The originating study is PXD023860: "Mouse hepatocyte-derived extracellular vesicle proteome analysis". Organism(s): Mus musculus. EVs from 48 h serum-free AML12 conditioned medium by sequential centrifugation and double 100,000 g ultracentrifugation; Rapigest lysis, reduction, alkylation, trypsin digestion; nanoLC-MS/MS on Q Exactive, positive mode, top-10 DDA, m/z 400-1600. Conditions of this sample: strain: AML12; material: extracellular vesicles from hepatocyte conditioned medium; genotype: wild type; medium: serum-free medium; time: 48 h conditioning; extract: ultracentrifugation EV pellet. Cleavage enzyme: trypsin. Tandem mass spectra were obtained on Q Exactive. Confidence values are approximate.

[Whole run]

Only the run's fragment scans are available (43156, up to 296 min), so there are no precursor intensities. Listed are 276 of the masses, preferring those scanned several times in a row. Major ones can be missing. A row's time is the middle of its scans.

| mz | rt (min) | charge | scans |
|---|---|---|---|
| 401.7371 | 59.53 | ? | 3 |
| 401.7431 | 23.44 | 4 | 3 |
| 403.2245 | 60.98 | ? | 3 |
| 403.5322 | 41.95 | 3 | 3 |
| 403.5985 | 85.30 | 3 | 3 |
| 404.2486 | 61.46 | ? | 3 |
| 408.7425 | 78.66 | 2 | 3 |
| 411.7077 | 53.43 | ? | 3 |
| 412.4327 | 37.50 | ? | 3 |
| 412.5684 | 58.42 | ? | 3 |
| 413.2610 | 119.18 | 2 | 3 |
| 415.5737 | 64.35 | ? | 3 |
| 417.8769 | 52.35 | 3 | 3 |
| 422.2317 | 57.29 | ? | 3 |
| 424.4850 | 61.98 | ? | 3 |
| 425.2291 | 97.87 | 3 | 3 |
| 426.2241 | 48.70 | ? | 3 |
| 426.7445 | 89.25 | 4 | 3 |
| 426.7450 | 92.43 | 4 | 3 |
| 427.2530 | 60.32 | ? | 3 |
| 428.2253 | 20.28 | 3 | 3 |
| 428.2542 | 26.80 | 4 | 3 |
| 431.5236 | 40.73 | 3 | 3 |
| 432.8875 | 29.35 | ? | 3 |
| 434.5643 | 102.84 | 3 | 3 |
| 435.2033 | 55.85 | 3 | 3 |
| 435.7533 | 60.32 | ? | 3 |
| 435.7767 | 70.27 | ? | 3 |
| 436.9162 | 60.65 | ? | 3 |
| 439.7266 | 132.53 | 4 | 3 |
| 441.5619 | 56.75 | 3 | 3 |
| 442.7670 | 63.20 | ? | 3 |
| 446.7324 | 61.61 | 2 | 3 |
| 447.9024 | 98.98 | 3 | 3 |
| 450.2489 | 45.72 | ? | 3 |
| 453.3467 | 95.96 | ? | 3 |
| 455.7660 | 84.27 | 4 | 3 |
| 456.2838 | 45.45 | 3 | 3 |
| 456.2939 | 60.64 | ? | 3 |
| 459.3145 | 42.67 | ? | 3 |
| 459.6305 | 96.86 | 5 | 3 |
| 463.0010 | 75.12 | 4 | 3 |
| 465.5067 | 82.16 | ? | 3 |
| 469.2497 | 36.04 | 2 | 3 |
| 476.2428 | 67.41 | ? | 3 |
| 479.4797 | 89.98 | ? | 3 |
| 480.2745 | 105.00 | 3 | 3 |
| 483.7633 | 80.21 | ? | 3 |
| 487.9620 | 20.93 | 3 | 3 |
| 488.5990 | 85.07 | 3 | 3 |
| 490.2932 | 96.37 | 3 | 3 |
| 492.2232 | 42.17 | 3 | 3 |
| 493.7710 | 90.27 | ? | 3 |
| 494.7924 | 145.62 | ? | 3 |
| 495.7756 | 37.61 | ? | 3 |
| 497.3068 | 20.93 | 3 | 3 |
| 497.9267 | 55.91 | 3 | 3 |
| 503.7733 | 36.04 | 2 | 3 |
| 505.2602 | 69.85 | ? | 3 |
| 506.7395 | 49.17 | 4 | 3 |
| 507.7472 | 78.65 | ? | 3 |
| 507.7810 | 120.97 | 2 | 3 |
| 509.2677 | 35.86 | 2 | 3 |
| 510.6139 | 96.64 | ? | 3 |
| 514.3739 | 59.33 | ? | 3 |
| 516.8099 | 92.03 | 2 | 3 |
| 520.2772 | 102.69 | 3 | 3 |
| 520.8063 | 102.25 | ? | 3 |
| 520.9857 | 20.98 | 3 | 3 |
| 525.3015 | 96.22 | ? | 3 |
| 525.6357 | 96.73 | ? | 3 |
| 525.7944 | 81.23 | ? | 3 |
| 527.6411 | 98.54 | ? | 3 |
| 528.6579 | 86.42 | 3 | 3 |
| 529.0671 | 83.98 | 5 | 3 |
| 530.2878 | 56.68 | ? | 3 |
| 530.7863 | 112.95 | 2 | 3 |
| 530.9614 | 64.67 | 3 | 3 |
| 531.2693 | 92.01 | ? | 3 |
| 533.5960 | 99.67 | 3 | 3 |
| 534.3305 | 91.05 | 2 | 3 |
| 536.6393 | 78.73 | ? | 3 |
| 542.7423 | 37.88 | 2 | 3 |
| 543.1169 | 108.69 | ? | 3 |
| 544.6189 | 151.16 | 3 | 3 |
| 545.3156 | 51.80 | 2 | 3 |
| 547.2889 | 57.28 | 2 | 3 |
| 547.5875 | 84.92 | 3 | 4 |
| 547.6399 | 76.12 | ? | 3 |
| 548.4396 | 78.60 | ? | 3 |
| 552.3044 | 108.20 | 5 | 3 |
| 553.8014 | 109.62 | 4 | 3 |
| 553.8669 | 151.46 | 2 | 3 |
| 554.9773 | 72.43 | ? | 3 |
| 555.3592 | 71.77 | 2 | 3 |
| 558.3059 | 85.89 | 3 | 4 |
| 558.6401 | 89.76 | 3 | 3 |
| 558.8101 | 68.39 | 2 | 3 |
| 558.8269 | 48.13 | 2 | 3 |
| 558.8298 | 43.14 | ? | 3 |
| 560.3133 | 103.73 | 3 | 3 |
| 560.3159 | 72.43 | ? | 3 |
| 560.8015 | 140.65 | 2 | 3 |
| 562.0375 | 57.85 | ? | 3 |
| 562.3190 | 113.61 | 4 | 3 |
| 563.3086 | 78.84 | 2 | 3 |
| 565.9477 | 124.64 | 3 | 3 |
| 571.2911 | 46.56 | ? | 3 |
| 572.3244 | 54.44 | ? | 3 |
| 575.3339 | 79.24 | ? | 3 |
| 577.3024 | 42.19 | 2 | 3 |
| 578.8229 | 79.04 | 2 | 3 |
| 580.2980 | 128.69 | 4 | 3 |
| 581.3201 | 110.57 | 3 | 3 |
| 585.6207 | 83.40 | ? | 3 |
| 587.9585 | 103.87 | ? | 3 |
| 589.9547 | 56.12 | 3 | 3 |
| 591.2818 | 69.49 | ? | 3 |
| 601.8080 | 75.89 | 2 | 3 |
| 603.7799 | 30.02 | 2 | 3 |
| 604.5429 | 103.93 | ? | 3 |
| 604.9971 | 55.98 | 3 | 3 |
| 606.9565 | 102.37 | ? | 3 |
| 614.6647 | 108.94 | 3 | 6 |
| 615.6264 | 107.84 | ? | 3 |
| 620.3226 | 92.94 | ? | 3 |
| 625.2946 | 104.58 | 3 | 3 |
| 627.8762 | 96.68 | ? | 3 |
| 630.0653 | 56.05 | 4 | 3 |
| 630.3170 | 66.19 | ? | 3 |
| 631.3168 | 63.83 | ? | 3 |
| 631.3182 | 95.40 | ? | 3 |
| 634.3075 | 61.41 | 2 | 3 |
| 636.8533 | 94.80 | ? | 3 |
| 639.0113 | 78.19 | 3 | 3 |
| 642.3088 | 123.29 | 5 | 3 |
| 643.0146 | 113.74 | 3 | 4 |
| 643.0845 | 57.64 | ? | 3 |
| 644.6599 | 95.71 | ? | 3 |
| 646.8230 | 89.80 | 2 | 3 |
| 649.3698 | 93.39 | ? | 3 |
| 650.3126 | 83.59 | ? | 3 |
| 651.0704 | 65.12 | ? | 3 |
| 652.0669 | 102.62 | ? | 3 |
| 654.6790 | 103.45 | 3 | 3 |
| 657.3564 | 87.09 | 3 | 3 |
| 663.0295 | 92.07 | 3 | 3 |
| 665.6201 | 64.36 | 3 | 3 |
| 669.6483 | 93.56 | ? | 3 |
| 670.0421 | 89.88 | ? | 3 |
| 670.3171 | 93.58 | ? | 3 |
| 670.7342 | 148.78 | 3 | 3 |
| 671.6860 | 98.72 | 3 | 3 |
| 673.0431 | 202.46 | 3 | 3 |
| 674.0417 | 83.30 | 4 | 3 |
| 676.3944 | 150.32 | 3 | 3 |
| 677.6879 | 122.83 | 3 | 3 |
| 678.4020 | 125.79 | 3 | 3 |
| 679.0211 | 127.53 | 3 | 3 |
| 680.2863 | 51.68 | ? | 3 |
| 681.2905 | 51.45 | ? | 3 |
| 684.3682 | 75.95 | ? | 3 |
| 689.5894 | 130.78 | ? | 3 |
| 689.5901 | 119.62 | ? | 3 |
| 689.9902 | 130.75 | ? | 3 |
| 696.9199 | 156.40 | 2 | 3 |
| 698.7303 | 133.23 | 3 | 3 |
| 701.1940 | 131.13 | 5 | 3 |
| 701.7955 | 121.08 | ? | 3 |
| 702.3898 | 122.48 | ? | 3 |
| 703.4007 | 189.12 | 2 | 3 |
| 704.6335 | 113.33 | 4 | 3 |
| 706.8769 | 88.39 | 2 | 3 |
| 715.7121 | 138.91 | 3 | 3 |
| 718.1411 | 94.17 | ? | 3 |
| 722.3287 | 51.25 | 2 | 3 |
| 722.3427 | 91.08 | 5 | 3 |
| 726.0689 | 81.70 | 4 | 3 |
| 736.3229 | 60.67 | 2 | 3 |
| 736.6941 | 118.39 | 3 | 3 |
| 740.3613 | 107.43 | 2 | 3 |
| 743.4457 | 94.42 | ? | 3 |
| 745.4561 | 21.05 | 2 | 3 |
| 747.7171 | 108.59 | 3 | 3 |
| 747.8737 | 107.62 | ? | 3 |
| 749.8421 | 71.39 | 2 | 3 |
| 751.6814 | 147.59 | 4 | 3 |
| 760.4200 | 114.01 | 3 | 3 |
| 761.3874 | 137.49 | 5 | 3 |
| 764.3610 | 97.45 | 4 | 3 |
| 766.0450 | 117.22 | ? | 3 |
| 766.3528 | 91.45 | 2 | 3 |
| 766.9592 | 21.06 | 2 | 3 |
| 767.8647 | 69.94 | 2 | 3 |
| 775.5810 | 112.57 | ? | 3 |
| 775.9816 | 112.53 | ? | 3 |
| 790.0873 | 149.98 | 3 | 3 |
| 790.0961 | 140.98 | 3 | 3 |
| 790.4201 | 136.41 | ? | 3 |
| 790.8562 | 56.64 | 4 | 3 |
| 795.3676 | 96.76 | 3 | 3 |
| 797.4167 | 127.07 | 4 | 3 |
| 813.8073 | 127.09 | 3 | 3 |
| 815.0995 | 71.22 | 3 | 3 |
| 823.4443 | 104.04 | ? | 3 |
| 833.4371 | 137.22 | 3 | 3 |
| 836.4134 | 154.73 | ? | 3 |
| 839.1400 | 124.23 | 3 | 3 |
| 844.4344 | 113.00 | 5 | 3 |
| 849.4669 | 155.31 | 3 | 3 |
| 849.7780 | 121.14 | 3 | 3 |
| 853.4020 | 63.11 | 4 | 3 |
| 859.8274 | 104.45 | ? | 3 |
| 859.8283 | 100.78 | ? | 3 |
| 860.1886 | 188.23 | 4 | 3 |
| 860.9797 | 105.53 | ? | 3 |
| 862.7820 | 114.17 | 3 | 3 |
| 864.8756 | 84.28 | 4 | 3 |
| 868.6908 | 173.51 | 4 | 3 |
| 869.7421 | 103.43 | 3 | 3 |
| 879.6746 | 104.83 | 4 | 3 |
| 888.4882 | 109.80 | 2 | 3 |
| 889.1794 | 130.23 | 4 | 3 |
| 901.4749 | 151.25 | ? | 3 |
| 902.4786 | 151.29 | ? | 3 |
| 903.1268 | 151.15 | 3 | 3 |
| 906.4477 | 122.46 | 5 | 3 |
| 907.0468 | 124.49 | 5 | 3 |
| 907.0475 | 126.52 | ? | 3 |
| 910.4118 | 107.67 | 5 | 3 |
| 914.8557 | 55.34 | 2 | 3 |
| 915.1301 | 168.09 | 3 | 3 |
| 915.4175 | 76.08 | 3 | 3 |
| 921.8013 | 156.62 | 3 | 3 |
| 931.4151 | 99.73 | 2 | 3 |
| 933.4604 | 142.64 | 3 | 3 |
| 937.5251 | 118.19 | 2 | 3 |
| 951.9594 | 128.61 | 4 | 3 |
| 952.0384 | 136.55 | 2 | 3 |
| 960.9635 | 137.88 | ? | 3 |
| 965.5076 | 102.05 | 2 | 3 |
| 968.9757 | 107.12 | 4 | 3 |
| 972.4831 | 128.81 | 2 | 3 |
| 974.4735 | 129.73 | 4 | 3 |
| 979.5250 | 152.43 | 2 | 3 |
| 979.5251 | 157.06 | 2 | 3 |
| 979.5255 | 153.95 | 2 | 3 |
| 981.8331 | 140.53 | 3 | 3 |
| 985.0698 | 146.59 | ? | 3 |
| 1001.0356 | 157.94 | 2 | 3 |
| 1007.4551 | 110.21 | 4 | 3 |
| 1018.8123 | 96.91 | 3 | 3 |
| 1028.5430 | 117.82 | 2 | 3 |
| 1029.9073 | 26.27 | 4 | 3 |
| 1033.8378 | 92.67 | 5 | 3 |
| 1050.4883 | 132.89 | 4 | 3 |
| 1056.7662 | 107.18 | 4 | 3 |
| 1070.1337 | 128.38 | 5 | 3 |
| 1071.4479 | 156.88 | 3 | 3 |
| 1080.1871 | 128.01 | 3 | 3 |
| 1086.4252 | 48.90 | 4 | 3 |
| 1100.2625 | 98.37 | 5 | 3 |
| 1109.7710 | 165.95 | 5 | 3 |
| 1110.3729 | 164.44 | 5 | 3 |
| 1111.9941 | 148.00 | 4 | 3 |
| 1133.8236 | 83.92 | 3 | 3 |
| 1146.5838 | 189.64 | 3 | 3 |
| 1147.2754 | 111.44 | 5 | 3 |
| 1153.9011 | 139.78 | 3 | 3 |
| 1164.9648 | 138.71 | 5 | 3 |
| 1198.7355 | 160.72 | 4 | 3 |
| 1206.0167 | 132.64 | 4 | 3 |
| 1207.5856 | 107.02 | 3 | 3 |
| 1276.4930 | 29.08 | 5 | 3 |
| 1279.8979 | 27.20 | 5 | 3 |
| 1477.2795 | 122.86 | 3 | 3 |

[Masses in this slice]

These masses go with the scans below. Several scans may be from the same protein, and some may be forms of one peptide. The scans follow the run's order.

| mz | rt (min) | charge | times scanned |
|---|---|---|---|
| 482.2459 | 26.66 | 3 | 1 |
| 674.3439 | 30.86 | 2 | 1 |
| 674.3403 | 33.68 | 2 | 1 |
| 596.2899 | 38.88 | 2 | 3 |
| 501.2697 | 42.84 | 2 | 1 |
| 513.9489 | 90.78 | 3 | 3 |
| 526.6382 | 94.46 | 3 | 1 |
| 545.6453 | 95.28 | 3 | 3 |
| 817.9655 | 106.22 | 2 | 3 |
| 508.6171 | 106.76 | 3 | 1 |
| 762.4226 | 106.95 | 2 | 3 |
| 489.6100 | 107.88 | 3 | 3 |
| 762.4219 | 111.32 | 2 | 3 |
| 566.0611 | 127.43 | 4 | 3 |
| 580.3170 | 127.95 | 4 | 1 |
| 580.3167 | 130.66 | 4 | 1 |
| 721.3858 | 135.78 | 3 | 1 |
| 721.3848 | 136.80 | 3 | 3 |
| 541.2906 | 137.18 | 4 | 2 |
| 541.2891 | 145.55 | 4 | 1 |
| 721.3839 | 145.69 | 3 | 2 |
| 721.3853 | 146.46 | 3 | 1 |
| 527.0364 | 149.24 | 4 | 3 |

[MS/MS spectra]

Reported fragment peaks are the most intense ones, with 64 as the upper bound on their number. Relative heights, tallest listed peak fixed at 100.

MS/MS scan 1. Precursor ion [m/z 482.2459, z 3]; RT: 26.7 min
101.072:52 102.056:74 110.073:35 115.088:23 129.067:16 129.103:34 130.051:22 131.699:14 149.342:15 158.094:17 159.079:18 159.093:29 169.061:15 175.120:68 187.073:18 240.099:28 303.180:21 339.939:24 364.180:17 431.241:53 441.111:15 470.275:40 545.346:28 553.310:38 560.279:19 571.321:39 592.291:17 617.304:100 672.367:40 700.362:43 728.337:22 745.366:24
Best candidate: LRAETEQGEQQR (confidence 0.99)
From: Plectin (Plec, Q9QXS1)
Fragment annotation: Q immonium (101.072) | E immonium (102.056) | y1-NH3+ (158.094) | GE-CO internal (159.079) | GE-H2O internal (169.061) | y1+ (175.120) | GE internal (187.073) | y2+ (303.180) | y6-H2O++ (364.180) | y3+ (431.241) | b4+ (470.275) | b5-H2O+ (553.310) | y4+ (560.279) | b5+ (571.321) | y5+ (617.304) | b6+ (700.362) | y6-NH3+ (728.337) | y6+ (745.366)

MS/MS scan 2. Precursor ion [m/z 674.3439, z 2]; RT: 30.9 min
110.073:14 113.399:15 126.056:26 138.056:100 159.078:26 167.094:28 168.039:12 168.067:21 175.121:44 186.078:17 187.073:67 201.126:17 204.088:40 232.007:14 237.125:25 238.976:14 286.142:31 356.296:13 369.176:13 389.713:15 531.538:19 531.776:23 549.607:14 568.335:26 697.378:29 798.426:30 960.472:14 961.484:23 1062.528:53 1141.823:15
Best candidate: DAVTYTEH(cam)AKR (confidence 0.40); DAVTYTEHAK(cam)R (confidence 0.30)
The fragments leave the site open.
From: Histone H4 (H4c1, P62806), if the peptide is right
Fragment annotation, taking the likeliest candidate: H immonium (110.073) | a2+ (159.078) | y1+ (175.121) | b2+ (187.073) | VT internal (201.126) | b3+ (286.142) | b4-H2O+ (369.176) | y8++ (531.776) | y4+ (568.335) | y5+ (697.378) | y6+ (798.426) | y7+ (961.484) | y8+ (1062.528)

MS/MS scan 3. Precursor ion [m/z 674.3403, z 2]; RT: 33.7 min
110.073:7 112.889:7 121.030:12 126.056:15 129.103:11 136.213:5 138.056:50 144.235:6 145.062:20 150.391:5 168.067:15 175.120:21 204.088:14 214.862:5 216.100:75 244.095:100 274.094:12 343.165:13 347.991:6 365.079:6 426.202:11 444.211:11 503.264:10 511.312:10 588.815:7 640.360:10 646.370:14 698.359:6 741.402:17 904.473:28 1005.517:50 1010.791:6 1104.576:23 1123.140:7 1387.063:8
Best candidate: (cam)-DAVTYTEHAKR (confidence 0.65); D(cam)AVTYTEHAKR (confidence 0.05)
The fragments leave the site open.
From: Histone H4 (H4c1, P62806), if the peptide is right
Fragment annotation, taking the likeliest candidate: H immonium (110.073) | a1+ (145.062) | y1+ (175.120) | a2+ (216.100) | b2+ (244.095) | b3+ (343.165) | b4-H2O+ (426.202) | b4+ (444.211) | y8++ (503.264) | y4+ (511.312) | y5+ (640.360) | y6+ (741.402) | y7+ (904.473) | y8+ (1005.517) | y9+ (1104.576)

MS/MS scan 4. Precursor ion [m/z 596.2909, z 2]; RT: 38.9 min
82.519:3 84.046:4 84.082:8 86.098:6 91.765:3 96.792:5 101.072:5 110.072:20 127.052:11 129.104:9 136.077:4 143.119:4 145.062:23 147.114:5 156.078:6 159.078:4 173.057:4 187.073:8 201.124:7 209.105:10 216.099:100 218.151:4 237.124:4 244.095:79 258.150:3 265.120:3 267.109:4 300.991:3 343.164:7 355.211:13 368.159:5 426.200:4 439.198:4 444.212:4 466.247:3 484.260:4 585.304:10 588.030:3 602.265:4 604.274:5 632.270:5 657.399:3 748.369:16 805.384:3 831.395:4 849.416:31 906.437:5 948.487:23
Best candidate: (cam)-DAVTYTEHAK (confidence 0.85)
From: Histone H4 (H4c1, P62806)
Fragment annotation: E-H2O immonium (84.046) | K-NH3 immonium (84.082) | H immonium (110.072) | y1-H2O+ (129.104) | Y immonium (136.077) | a1+ (145.062) | y1+ (147.114) | b1+ (173.057) | y2-NH3+ (201.124) | HA internal (209.105) | a2+ (216.099) | y2+ (218.151) | TY-CO internal (237.124) | b2+ (244.095) | TY internal (265.120) | EH internal (267.109) | b3+ (343.164) | y3+ (355.211) | TEH internal (368.159) | b4-H2O+ (426.200) | TEHA internal (439.198) | b4+ (444.212) | y4-H2O+ (466.247) | y4+ (484.260) | y5+ (585.304) | y6+ (748.369) | y7+ (849.416) | y8+ (948.487)

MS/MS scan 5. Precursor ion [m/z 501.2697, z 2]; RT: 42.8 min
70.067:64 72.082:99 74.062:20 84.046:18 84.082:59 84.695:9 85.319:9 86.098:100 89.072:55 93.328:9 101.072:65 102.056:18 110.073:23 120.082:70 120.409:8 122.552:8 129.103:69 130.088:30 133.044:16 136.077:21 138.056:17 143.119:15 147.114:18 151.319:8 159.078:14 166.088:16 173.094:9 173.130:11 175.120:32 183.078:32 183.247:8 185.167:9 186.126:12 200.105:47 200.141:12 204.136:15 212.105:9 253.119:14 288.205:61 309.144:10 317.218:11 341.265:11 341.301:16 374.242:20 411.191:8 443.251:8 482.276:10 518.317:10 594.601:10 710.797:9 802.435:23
Best candidate: AQAEVEGLGK (confidence 0.85)
From: Plectin (Plec, Q9QXS1)
Fragment annotation: V immonium (72.082) | E-H2O immonium (84.046) | K-NH3 immonium (84.082) | L/I immonium (86.098) | Q immonium (101.072) | E immonium (102.056) | y1-H2O+ (129.103) | y1-NH3+ (130.088) | y1+ (147.114) | b2-NH3+ (183.078) | y2-H2O+ (186.126) | b2+ (200.105) | y2+ (204.136) | y3+ (317.218) | y4+ (374.242) | y8+ (802.435)

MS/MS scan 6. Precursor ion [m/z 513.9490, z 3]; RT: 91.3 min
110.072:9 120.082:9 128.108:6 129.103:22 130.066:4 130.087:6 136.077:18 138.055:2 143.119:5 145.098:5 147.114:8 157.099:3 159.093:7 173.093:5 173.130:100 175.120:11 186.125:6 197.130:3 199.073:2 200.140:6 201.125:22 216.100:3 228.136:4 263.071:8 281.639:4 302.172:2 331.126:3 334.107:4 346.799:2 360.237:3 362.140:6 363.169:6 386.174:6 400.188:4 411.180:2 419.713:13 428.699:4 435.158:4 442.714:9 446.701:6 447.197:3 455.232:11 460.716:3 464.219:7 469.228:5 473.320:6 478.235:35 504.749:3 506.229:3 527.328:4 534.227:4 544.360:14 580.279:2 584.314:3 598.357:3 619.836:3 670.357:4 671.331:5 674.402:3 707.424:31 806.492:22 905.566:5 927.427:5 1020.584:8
Best candidate: TVTAM(ox)DVVYALK(cam)R (confidence 0.90)
From: Histone H4 (H4c1, P62806)
Fragment annotation: Y immonium (136.077) | TA-CO internal (145.098) | TA internal (173.093) | a2+ (173.130) | y1+ (175.120) | b2+ (201.125) | M(ox)D internal (263.071) | b3+ (302.172) | AM(ox)D internal (334.107) | y2+ (360.237) | M(ox)DV internal (362.140) | TAM(ox)D internal (435.158) | y3+ (473.320) | y4-NH3+ (527.328) | y4+ (544.360) | y9++ (584.314) | y10++ (619.836) | y11++ (670.357) | y5+ (707.424) | y6+ (806.492) | y7+ (905.566) | y8+ (1020.584)

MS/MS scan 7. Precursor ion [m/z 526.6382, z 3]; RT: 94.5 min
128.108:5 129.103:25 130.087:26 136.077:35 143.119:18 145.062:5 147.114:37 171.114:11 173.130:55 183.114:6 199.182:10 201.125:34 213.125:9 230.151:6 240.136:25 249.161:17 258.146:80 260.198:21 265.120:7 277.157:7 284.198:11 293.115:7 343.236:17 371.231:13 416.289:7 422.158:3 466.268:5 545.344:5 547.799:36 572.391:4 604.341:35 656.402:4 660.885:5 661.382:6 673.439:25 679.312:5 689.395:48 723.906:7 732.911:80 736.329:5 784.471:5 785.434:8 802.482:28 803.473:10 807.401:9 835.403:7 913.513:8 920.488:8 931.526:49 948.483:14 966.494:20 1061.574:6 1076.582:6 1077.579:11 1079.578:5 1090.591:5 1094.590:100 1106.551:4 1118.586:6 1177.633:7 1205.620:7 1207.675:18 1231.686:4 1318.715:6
Best candidate: ISGLIYEETRGVLK (confidence 0.99)
From: Histone H4 (H4c1, P62806)
Fragment annotation: y1-H2O+ (129.103) | y1-NH3+ (130.087) | Y immonium (136.077) | GL-CO internal (143.119) | SG internal (145.062) | y1+ (147.114) | GL internal (171.114) | a2+ (173.130) | b2-H2O+ (183.114) | b2+ (201.125) | a3+ (230.151) | b3-H2O+ (240.136) | IY-CO internal (249.161) | b3+ (258.146) | y2+ (260.198) | YE-CO internal (265.120) | IY internal (277.157) | GLI internal (284.198) | YE internal (293.115) | a4+ (343.236) | b4+ (371.231) | y4+ (416.289) | YEE internal (422.158) | y8++ (466.268) | y9++ (547.799) | y5+ (572.391) | y10++ (604.341) | y11++ (660.885) | y11++ isotope (661.382) | y6+ (673.439) | y12++ (689.395) | y13-H2O++ (723.906) | y13++ (732.911) | y7-H2O+ (784.471) | y7+ (802.482) | y8-H2O+ (913.513) | y8+ (931.526) | y9-H2O+ (1076.582) | y9+ (1094.590) | y10+ (1207.675) | b12+ (1318.715)

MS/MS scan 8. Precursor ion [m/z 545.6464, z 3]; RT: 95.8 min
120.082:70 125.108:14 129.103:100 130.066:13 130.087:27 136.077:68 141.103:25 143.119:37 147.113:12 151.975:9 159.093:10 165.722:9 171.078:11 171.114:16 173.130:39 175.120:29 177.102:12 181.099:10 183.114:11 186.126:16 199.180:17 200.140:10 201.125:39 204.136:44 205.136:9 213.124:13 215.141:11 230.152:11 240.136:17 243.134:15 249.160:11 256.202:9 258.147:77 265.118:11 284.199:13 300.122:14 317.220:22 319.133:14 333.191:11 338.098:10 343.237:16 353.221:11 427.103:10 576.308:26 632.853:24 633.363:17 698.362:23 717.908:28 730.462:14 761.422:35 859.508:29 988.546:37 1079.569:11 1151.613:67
Best candidate: none found

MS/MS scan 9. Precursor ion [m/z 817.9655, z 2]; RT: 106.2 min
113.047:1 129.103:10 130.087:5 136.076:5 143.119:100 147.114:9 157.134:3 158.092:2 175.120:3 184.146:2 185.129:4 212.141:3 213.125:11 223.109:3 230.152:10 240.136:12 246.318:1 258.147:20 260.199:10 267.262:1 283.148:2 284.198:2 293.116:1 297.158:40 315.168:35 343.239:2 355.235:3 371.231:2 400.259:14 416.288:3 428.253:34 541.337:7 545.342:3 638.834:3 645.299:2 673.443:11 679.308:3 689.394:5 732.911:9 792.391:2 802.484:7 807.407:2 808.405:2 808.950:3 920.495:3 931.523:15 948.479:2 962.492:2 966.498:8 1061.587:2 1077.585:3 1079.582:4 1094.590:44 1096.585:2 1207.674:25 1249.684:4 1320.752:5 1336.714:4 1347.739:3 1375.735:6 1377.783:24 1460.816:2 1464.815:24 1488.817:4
Compared with scan 7, this peptide measures about 57.02 Da heavier. The peaks in common include scan 7's y4+, y6+, y7+, y8+, y9+, y10+, y12++ and y13++. Moved by the same mass: that scan's b2+ to 258.147, b3+ to 315.168, b4+ to 428.253, b12+ to 1375.735.
Best candidate: (cam)-ISGLIYEETRGVLK (confidence 0.75)
From: Histone H4 (H4c1, P62806), if the peptide is right
Fragment annotation: y1-H2O+ (129.103) | y1-NH3+ (130.087) | Y immonium (136.076) | a1+ (143.119) | y1+ (147.114) | a2+ (230.152) | b2-H2O+ (240.136) | b2+ (258.147) | y2+ (260.199) | GLI internal (284.198) | YE internal (293.116) | b3-H2O+ (297.158) | b3+ (315.168) | SGLI internal (371.231) | a4+ (400.259) | y4+ (416.288) | b4+ (428.253) | b5+ (541.337) | b11++ (638.834) | y6+ (673.443) | y12++ (689.394) | y13++ (732.911) | y7+ (802.484) | y8+ (931.523) | b8+ (962.492) | y9+ (1094.590) | y10+ (1207.674) | y11+ (1320.752) | a12+ (1347.739) | b12+ (1375.735) | y12+ (1377.783) | a13+ (1460.816) | y13+ (1464.815) | b13+ (1488.817)

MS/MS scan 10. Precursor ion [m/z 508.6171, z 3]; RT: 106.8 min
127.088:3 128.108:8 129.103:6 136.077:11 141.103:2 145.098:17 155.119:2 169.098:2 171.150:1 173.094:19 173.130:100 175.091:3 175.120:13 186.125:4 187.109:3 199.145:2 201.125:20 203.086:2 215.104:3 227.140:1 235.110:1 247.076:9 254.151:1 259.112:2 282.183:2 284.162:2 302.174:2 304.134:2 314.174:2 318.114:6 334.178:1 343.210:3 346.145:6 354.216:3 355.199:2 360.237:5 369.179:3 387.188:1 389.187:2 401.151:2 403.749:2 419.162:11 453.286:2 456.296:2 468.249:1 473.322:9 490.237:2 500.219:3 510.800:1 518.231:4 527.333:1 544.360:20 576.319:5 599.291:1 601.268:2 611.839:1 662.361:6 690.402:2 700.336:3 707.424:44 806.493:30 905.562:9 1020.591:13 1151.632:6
Against scan 6, this peptide measures about 16.00 Da lighter. Shared peaks include that scan's y1+, y2+, y3+, y4+, y5+, y6+, y7+ and y8+. Moved by the same mass, divided by the ion's charge: scan 6's y9++ to 576.319, y10++ to 611.839, y11++ to 662.361.
Best candidate: TVTAMDVVYALK(cam)R (confidence 0.90)
From: Histone H4 (H4c1, P62806)
Fragment annotation: Y immonium (136.077) | TA-CO internal (145.098) | VV-CO internal (171.150) | TA internal (173.094) | a2+ (173.130) | AM-CO internal (175.091) | y1+ (175.120) | DV-CO internal (187.109) | VV internal (199.145) | b2+ (201.125) | AM internal (203.086) | DV internal (215.104) | YA internal (235.110) | MD internal (247.076) | b3-H2O+ (284.162) | b3+ (302.174) | TAM internal (304.134) | DVV internal (314.174) | AMD internal (318.114) | VYA internal (334.178) | y2-NH3+ (343.210) | MDV internal (346.145) | y5++ (354.216) | b4-H2O+ (355.199) | y2+ (360.237) | y6++ (403.749) | TAMD internal (419.162) | y7++ (453.286) | y3-NH3+ (456.296) | y3+ (473.322) | y8++ (510.800) | y4-NH3+ (527.333) | y4+ (544.360) | y9++ (576.319) | b6-H2O+ (601.268) | y10++ (611.839) | y11++ (662.361) | y5-NH3+ (690.402) | b7-H2O+ (700.336) | y5+ (707.424) | y6+ (806.493) | y7+ (905.562) | y8+ (1020.591) | y9+ (1151.632)

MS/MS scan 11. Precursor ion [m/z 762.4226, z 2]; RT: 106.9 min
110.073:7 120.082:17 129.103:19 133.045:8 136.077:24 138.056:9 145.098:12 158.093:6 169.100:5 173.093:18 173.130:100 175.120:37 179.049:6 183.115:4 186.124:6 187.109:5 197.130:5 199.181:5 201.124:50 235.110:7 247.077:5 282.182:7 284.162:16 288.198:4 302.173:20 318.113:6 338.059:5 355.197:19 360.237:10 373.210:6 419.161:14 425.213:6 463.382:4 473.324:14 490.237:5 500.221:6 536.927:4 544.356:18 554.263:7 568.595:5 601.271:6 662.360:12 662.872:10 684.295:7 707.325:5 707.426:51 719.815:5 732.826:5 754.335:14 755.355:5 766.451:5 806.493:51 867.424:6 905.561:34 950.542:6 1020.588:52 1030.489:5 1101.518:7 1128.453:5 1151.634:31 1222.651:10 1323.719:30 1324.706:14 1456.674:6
Same neutral mass as scan 10, at another charge and at about the same time. Shared peaks include that scan's y3+, y4+, y5+, y6+, y7+, y8+, y9+ and y11++.
Best candidate: TVTAMDVVYALK(cam)R (confidence 0.90)
From: Histone H4 (H4c1, P62806)
Fragment annotation: Y immonium (136.077) | TA-CO internal (145.098) | y1-NH3+ (158.093) | TA internal (173.093) | a2+ (173.130) | y1+ (175.120) | b2-H2O+ (183.115) | b2+ (201.124) | YA internal (235.110) | MD internal (247.077) | b3-H2O+ (284.162) | b3+ (302.173) | AMD internal (318.113) | b4-H2O+ (355.197) | y2+ (360.237) | b4+ (373.210) | TAMD internal (419.161) | y3+ (473.324) | y4+ (544.356) | b6-H2O+ (601.271) | y11++ (662.360) | y5+ (707.426) | y6+ (806.493) | y7+ (905.561) | y8+ (1020.588) | y9+ (1151.634) | y11+ (1323.719)

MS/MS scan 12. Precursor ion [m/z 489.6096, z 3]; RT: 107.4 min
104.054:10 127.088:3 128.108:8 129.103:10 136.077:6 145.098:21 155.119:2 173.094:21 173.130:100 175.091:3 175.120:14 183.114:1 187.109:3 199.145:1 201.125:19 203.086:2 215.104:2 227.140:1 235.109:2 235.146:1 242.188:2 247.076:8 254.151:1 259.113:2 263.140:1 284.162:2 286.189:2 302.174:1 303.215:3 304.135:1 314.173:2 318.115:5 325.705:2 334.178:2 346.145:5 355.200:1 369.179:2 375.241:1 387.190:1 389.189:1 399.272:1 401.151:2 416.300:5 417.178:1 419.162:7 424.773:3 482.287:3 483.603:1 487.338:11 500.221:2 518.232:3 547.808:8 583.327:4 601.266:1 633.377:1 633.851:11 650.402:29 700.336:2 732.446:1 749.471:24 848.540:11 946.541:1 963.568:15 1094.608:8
Against scan 10, this peptide measures about 57.02 Da lighter. The peaks in common include that scan's b2+, b3+ and y1+. Moved by the same mass, divided by the ion's charge: scan 10's y2+ to 303.215, y3+ to 416.300, y4+ to 487.338, y5+ to 650.402, y5++ to 325.705.
Best candidate: TVTAMDVVYALKR (confidence 0.99)
From: Histone H4 (H4c1, P62806)
Fragment annotation: M immonium (104.054) | Y immonium (136.077) | TA-CO internal (145.098) | TA internal (173.094) | a2+ (173.130) | AM-CO internal (175.091) | y1+ (175.120) | b2-H2O+ (183.114) | DV-CO internal (187.109) | VV internal (199.145) | b2+ (201.125) | AM internal (203.086) | DV internal (215.104) | YA internal (235.109) | VY-CO internal (235.146) | LK internal (242.188) | MD internal (247.076) | VY internal (263.140) | b3-H2O+ (284.162) | y2-NH3+ (286.189) | b3+ (302.174) | y2+ (303.215) | TAM internal (304.135) | DVV internal (314.173) | AMD internal (318.115) | y5++ (325.705) | VYA internal (334.178) | MDV internal (346.145) | b4-H2O+ (355.200) | y6++ (375.241) | y3-NH3+ (399.272) | y3+ (416.300) | TAMD internal (419.162) | y7++ (424.773) | y8++ (482.287) | precursor-H2O+++ (483.603) | y4+ (487.338) | y9++ (547.808) | y10++ (583.327) | b6-H2O+ (601.266) | y5-NH3+ (633.377) | y11++ (633.851) | y5+ (650.402) | b7-H2O+ (700.336) | y6-NH3+ (732.446) | y6+ (749.471) | y7+ (848.540) | y8-NH3+ (946.541) | y8+ (963.568) | y9+ (1094.608)

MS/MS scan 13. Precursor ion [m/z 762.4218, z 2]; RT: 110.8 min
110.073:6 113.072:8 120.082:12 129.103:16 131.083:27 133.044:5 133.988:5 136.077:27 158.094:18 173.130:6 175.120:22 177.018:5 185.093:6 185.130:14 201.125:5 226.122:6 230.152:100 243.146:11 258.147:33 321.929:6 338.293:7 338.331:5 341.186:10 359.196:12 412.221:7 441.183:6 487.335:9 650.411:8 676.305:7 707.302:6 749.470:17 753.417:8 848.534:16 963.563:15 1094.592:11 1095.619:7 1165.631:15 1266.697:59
Relative to scan 12, this peptide measures about 57.02 Da heavier. The peaks in common include that scan's y1+, y4+, y5+, y6+, y7+, y8+ and y9+. Moved by the same mass: scan 12's b2+ to 258.147, b3+ to 359.196.
Best candidate: (cam)-TVTAMDVVYALKR (confidence 0.60)
From: Histone H4 (H4c1, P62806), if the peptide is right
Fragment annotation: a1+ (131.083) | Y immonium (136.077) | y1-NH3+ (158.094) | VT-CO internal (173.130) | y1+ (175.120) | AL internal (185.130) | VT internal (201.125) | a2+ (230.152) | b2+ (258.147) | b3-H2O+ (341.186) | b3+ (359.196) | b4-H2O+ (412.221) | y4+ (487.335) | y5+ (650.411) | b6+ (676.305) | y6+ (749.470) | precursor-H2O++ (753.417) | y7+ (848.534) | y8+ (963.563) | y9+ (1094.592) | y10+ (1165.631) | y11+ (1266.697)

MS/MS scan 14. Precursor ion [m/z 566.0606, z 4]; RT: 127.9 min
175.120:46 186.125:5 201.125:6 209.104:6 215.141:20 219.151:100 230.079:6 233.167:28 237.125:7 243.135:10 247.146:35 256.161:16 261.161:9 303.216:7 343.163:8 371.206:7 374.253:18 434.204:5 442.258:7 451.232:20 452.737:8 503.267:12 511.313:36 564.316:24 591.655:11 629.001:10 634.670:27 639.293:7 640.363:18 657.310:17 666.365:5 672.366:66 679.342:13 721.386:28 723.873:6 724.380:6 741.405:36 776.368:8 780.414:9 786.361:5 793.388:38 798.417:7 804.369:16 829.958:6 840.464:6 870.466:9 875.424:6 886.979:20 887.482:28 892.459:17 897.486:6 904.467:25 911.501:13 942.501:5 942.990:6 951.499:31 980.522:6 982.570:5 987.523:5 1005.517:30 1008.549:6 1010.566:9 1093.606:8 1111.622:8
Best candidate: VFLENVIRDAVTYTEHAKR (confidence 0.99)
From: Histone H4 (H4c1, P62806)
Fragment annotation: y1+ (175.120) | VT internal (201.125) | HA internal (209.104) | LE-CO internal (215.141) | a2+ (219.151) | FL-CO internal (233.167) | LE internal (243.135) | b2+ (247.146) | y4++ (256.161) | FL internal (261.161) | y2+ (303.216) | ENV internal (343.163) | y6++ (371.206) | y3+ (374.253) | y7++ (452.737) | y8++ (503.267) | y4+ (511.313) | y15+++ (591.655) | y16+++ (634.670) | y5+ (640.363) | y17+++ (672.366) | y18+++ (721.386) | y12++ (723.873) | y6-NH3+ (724.380) | y6+ (741.405) | y14++ (829.958) | y15++ (886.979) | y15++ isotope (887.482) | y7+ (904.467) | y16-H2O++ (942.501) | y16-NH3++ (942.990) | y16++ (951.499) | y8+ (1005.517)

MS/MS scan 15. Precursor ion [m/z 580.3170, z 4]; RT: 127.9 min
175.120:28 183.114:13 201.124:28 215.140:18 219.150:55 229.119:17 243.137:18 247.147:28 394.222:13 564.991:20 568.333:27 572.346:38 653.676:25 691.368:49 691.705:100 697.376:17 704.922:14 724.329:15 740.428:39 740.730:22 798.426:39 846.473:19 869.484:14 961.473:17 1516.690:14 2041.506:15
Best candidate: VFLENVIRDAVTYTEH(cam)AKR (confidence 0.20); VFLENVIRDAVTYTEHAK(cam)R (confidence 0.15)
The fragments leave the site open.
From: Histone H4 (H4c1, P62806), if the peptide is right
Fragment annotation, taking the likeliest candidate: y1+ (175.120) | VT-H2O internal (183.114) | VT internal (201.124) | a2+ (219.150) | b2+ (247.147) | H(cam)AK internal (394.222) | y4+ (568.333) | y16+++ (653.676) | y17+++ (691.368) | y17+++ isotope (691.705) | y5+ (697.376) | y6+ (798.426) | y7+ (961.473)

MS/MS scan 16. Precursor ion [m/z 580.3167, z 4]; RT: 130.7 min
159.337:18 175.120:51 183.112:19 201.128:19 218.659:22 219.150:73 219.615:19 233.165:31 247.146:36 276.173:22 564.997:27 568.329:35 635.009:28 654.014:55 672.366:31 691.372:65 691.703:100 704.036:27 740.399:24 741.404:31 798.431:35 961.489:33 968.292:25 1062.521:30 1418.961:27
Best candidate: VFLENVIRDAVTYTEH(cam)AKR (confidence 0.20); VFLENVIRDAVTYTEHAK(cam)R (confidence 0.15)
The fragments leave the site open.
From: Histone H4 (H4c1, P62806), if the peptide is right
Fragment annotation, taking the likeliest candidate: y1+ (175.120) | a2+ (219.150) | b2+ (247.146) | y4+ (568.329) | y17+++ (691.372) | y17+++ isotope (691.703) | y18+++ (740.399) | y6+ (798.431) | y7+ (961.489) | y8+ (1062.521)

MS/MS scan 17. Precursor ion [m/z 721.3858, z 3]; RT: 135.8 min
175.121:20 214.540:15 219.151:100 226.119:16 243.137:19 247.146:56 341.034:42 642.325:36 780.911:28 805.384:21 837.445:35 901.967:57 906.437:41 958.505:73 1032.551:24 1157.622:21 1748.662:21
Best candidate: VFLENVIRDAVTYTEH(cam)AK (confidence 0.30); VFLENVIRDAVTYTE(cam)HAK (confidence 0.10)
The fragments leave the site open.
From: Histone H4 (H4c1, P62806), if the peptide is right
Fragment annotation, taking the likeliest candidate: a2+ (219.151) | LE internal (243.137) | b2+ (247.146) | y5+ (642.325) | y6+ (805.384) | y14++ (837.445) | y15++ (901.967) | y7+ (906.437) | y16++ (958.505) | b10+ (1157.622)

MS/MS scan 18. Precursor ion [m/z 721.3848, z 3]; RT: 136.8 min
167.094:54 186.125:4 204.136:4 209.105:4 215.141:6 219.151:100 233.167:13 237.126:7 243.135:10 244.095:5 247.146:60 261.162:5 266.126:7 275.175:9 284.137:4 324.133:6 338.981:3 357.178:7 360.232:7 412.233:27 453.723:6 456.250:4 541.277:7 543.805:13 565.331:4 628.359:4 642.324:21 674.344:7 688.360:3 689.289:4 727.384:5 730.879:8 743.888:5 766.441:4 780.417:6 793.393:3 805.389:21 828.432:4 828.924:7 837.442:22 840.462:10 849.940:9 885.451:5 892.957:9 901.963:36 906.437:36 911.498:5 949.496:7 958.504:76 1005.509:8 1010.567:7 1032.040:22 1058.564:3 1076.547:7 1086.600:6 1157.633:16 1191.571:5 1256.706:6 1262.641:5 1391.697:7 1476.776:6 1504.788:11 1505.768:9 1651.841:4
Best candidate: unassigned

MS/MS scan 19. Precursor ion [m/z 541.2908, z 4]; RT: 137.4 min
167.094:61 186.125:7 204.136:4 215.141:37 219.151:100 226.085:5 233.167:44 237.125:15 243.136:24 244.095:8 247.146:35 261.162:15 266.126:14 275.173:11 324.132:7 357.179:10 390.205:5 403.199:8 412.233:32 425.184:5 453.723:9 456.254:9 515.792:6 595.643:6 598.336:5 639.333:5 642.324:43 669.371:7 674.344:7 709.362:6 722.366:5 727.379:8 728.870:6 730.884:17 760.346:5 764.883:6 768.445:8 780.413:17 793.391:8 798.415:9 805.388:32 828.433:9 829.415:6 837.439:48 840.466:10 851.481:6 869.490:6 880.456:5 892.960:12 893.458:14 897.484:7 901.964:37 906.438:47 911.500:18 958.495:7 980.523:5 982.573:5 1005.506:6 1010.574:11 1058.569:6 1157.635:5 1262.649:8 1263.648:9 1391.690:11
Best candidate: not identified

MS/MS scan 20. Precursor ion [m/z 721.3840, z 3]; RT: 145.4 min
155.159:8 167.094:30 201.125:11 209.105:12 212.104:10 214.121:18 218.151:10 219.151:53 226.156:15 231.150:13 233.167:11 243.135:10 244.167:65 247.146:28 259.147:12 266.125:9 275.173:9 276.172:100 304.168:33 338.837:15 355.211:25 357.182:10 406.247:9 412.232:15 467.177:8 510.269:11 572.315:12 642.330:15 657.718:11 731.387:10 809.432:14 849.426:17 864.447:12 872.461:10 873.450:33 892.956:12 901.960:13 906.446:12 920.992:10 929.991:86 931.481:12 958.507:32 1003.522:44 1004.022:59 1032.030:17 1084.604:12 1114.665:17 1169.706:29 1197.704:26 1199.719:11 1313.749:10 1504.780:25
Best candidate: (cam)-VFLENVIRDAVTYTEHAK (confidence 0.30)
From: Histone H4 (H4c1, P62806), if the peptide is right
Fragment annotation: y2-NH3+ (201.125) | y2+ (218.151) | a2+ (276.172) | b2+ (304.168) | y3+ (355.211) | LEN internal (357.182) | y9++ (510.269) | b9++ (572.315) | b5-H2O+ (642.330) | y15-H2O++ (864.447) | y15++ (873.450) | y16-H2O++ (920.992) | y16++ (929.991) | y17++ (1003.522) | y17++ isotope (1004.022)

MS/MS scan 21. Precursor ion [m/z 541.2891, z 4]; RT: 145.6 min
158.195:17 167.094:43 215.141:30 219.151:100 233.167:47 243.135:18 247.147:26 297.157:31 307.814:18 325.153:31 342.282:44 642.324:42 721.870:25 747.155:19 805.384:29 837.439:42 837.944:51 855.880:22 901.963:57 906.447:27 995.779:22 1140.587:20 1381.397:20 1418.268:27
Best candidate: VFLENVIRDAVTYTEH(cam)AK (confidence 0.30); VFLENVIRDAVTYTE(cam)HAK (confidence 0.10)
The fragments leave the site open.
From: Histone H4 (H4c1, P62806), if the peptide is right
Fragment annotation, taking the likeliest candidate: LE-CO internal (215.141) | a2+ (219.151) | LE internal (243.135) | b2+ (247.147) | y5+ (642.324) | y12-H2O++ (721.870) | y6+ (805.384) | y14++ (837.439) | y14++ isotope (837.944) | y15++ (901.963) | y7+ (906.447)

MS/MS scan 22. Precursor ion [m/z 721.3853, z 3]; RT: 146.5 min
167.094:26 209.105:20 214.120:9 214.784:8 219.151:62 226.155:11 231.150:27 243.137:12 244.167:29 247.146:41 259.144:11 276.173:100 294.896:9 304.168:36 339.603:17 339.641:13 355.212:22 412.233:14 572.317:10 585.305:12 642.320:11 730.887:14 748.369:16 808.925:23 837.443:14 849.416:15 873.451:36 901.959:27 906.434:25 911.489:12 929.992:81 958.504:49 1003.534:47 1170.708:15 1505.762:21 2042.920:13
Against scan 4, this peptide measures about 970.57 Da heavier. The peaks in common include that scan's y3+, y5+, y6+ and y7+.
Best candidate: (cam)-VFLENVIRDAVTYTEHAK (confidence 0.55); VFLENVIRD(cam)AVTYTEHAK (confidence 0.15)
The fragments leave the site open.
From: Histone H4 (H4c1, P62806), if the peptide is right
Fragment annotation, taking the likeliest candidate: HA internal (209.105) | NV internal (214.120) | LE internal (243.137) | a2+ (276.173) | b2+ (304.168) | y3+ (355.212) | b9++ (572.317) | y5+ (585.305) | y6+ (748.369) | y14++ (808.925) | y7+ (849.416) | y15++ (873.451) | y16++ (929.992) | y17++ (1003.534)

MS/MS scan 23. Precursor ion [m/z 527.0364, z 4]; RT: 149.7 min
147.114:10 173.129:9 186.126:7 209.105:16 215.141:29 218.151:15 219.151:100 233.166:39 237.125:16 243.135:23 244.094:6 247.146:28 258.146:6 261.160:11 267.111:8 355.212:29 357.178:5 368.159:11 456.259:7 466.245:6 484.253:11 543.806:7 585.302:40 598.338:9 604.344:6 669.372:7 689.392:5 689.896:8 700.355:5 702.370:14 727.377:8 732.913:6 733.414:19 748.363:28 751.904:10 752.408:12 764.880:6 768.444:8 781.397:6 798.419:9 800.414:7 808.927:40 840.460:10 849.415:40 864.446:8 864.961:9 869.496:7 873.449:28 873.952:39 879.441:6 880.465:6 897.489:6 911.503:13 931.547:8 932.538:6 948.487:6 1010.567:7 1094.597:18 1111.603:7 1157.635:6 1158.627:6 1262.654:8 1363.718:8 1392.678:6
Compared with scan 14, the neutral mass is about 156.10 Da lighter. Recurring here: that scan's b2+. Moved by the same mass: scan 14's y2+ to 147.114 (y1+ here), y3+ to 218.151 (y2+ here), y4+ to 355.212 (y3+ here), y6+ to 585.302 (y5+ here), y7+ to 748.363 (y6+ here).
Best candidate: VFLENVIRDAVTYTEHAK (confidence 0.99)
From: Histone H4 (H4c1, P62806)
Fragment annotation: y1+ (147.114) | HA internal (209.105) | LE-CO internal (215.141) | y2+ (218.151) | a2+ (219.151) | FL-CO internal (233.166) | LE internal (243.135) | EN internal (244.094) | b2+ (247.146) | FL internal (261.160) | EH internal (267.111) | y3+ (355.212) | LEN internal (357.178) | TEH internal (368.159) | IRDA internal (456.259) | y4-H2O+ (466.245) | y4+ (484.253) | b9++ (543.806) | y5+ (585.302) | y12++ (702.370) | y6+ (748.363) | y13++ (751.904) | b13-NH3++ (752.408) | y14-NH3++ (800.414) | y14++ (808.927) | y7+ (849.415) | y15-H2O++ (864.446) | y15++ (873.449) | y15++ isotope (873.952) | y8+ (948.487) | b10+ (1157.635)

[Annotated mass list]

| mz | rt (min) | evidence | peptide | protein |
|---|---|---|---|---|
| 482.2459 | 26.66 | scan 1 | LRAETEQGEQQR | Plec |
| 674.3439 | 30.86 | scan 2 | DAVTYTEH(cam)AKR (only a guess) | H4c1, if the peptide is right |
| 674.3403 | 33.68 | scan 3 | (cam)-DAVTYTEHAKR (uncertain) | H4c1, if the peptide is right |
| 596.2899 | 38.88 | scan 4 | (cam)-DAVTYTEHAK | H4c1 |
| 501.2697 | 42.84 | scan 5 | AQAEVEGLGK | Plec |
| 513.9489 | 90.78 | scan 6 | TVTAM(ox)DVVYALK(cam)R | H4c1 |
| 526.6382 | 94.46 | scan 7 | ISGLIYEETRGVLK | H4c1 |
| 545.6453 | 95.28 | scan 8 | unknown | - |
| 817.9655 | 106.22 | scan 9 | (cam)-ISGLIYEETRGVLK (uncertain) | H4c1, if the peptide is right |
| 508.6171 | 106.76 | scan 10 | TVTAMDVVYALK(cam)R | H4c1 |
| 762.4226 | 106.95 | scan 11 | TVTAMDVVYALK(cam)R | H4c1 |
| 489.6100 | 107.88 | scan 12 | TVTAMDVVYALKR | H4c1 |
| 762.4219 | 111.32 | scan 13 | (cam)-TVTAMDVVYALKR (uncertain) | H4c1, if the peptide is right |
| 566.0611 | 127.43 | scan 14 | VFLENVIRDAVTYTEHAKR | H4c1 |
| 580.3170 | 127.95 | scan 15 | VFLENVIRDAVTYTEH(cam)AKR (only a guess) | H4c1, if the peptide is right |
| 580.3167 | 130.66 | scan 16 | VFLENVIRDAVTYTEH(cam)AKR (only a guess) | H4c1, if the peptide is right |
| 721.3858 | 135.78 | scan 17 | VFLENVIRDAVTYTEH(cam)AK (only a guess) | H4c1, if the peptide is right |
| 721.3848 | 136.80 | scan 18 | unknown | - |
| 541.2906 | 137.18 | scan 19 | unknown | - |
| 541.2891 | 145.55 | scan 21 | VFLENVIRDAVTYTEH(cam)AK (only a guess) | H4c1, if the peptide is right |
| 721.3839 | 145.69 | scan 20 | (cam)-VFLENVIRDAVTYTEHAK (only a guess) | H4c1, if the peptide is right |
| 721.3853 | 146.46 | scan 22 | (cam)-VFLENVIRDAVTYTEHAK (uncertain) | H4c1, if the peptide is right |
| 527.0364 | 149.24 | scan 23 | VFLENVIRDAVTYTEHAK | H4c1 |

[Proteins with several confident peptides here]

- Scans 1 and 5: 2 peptides of Plectin (Plec, Q9QXS1). These scans cover residues 1174-1183 and 1863-1874 of its 4691 residues.
- Scans 4, 6, 7, 10, 11, 12, 14 and 23: 5 peptides of Histone H4 (H4c1, P62806). These scans cover residues 47-79 and 81-93 of its 103 residues. Scans 2, 3, 9, 13, 15, 16, 17, 20, 21 and 22 may belong here too.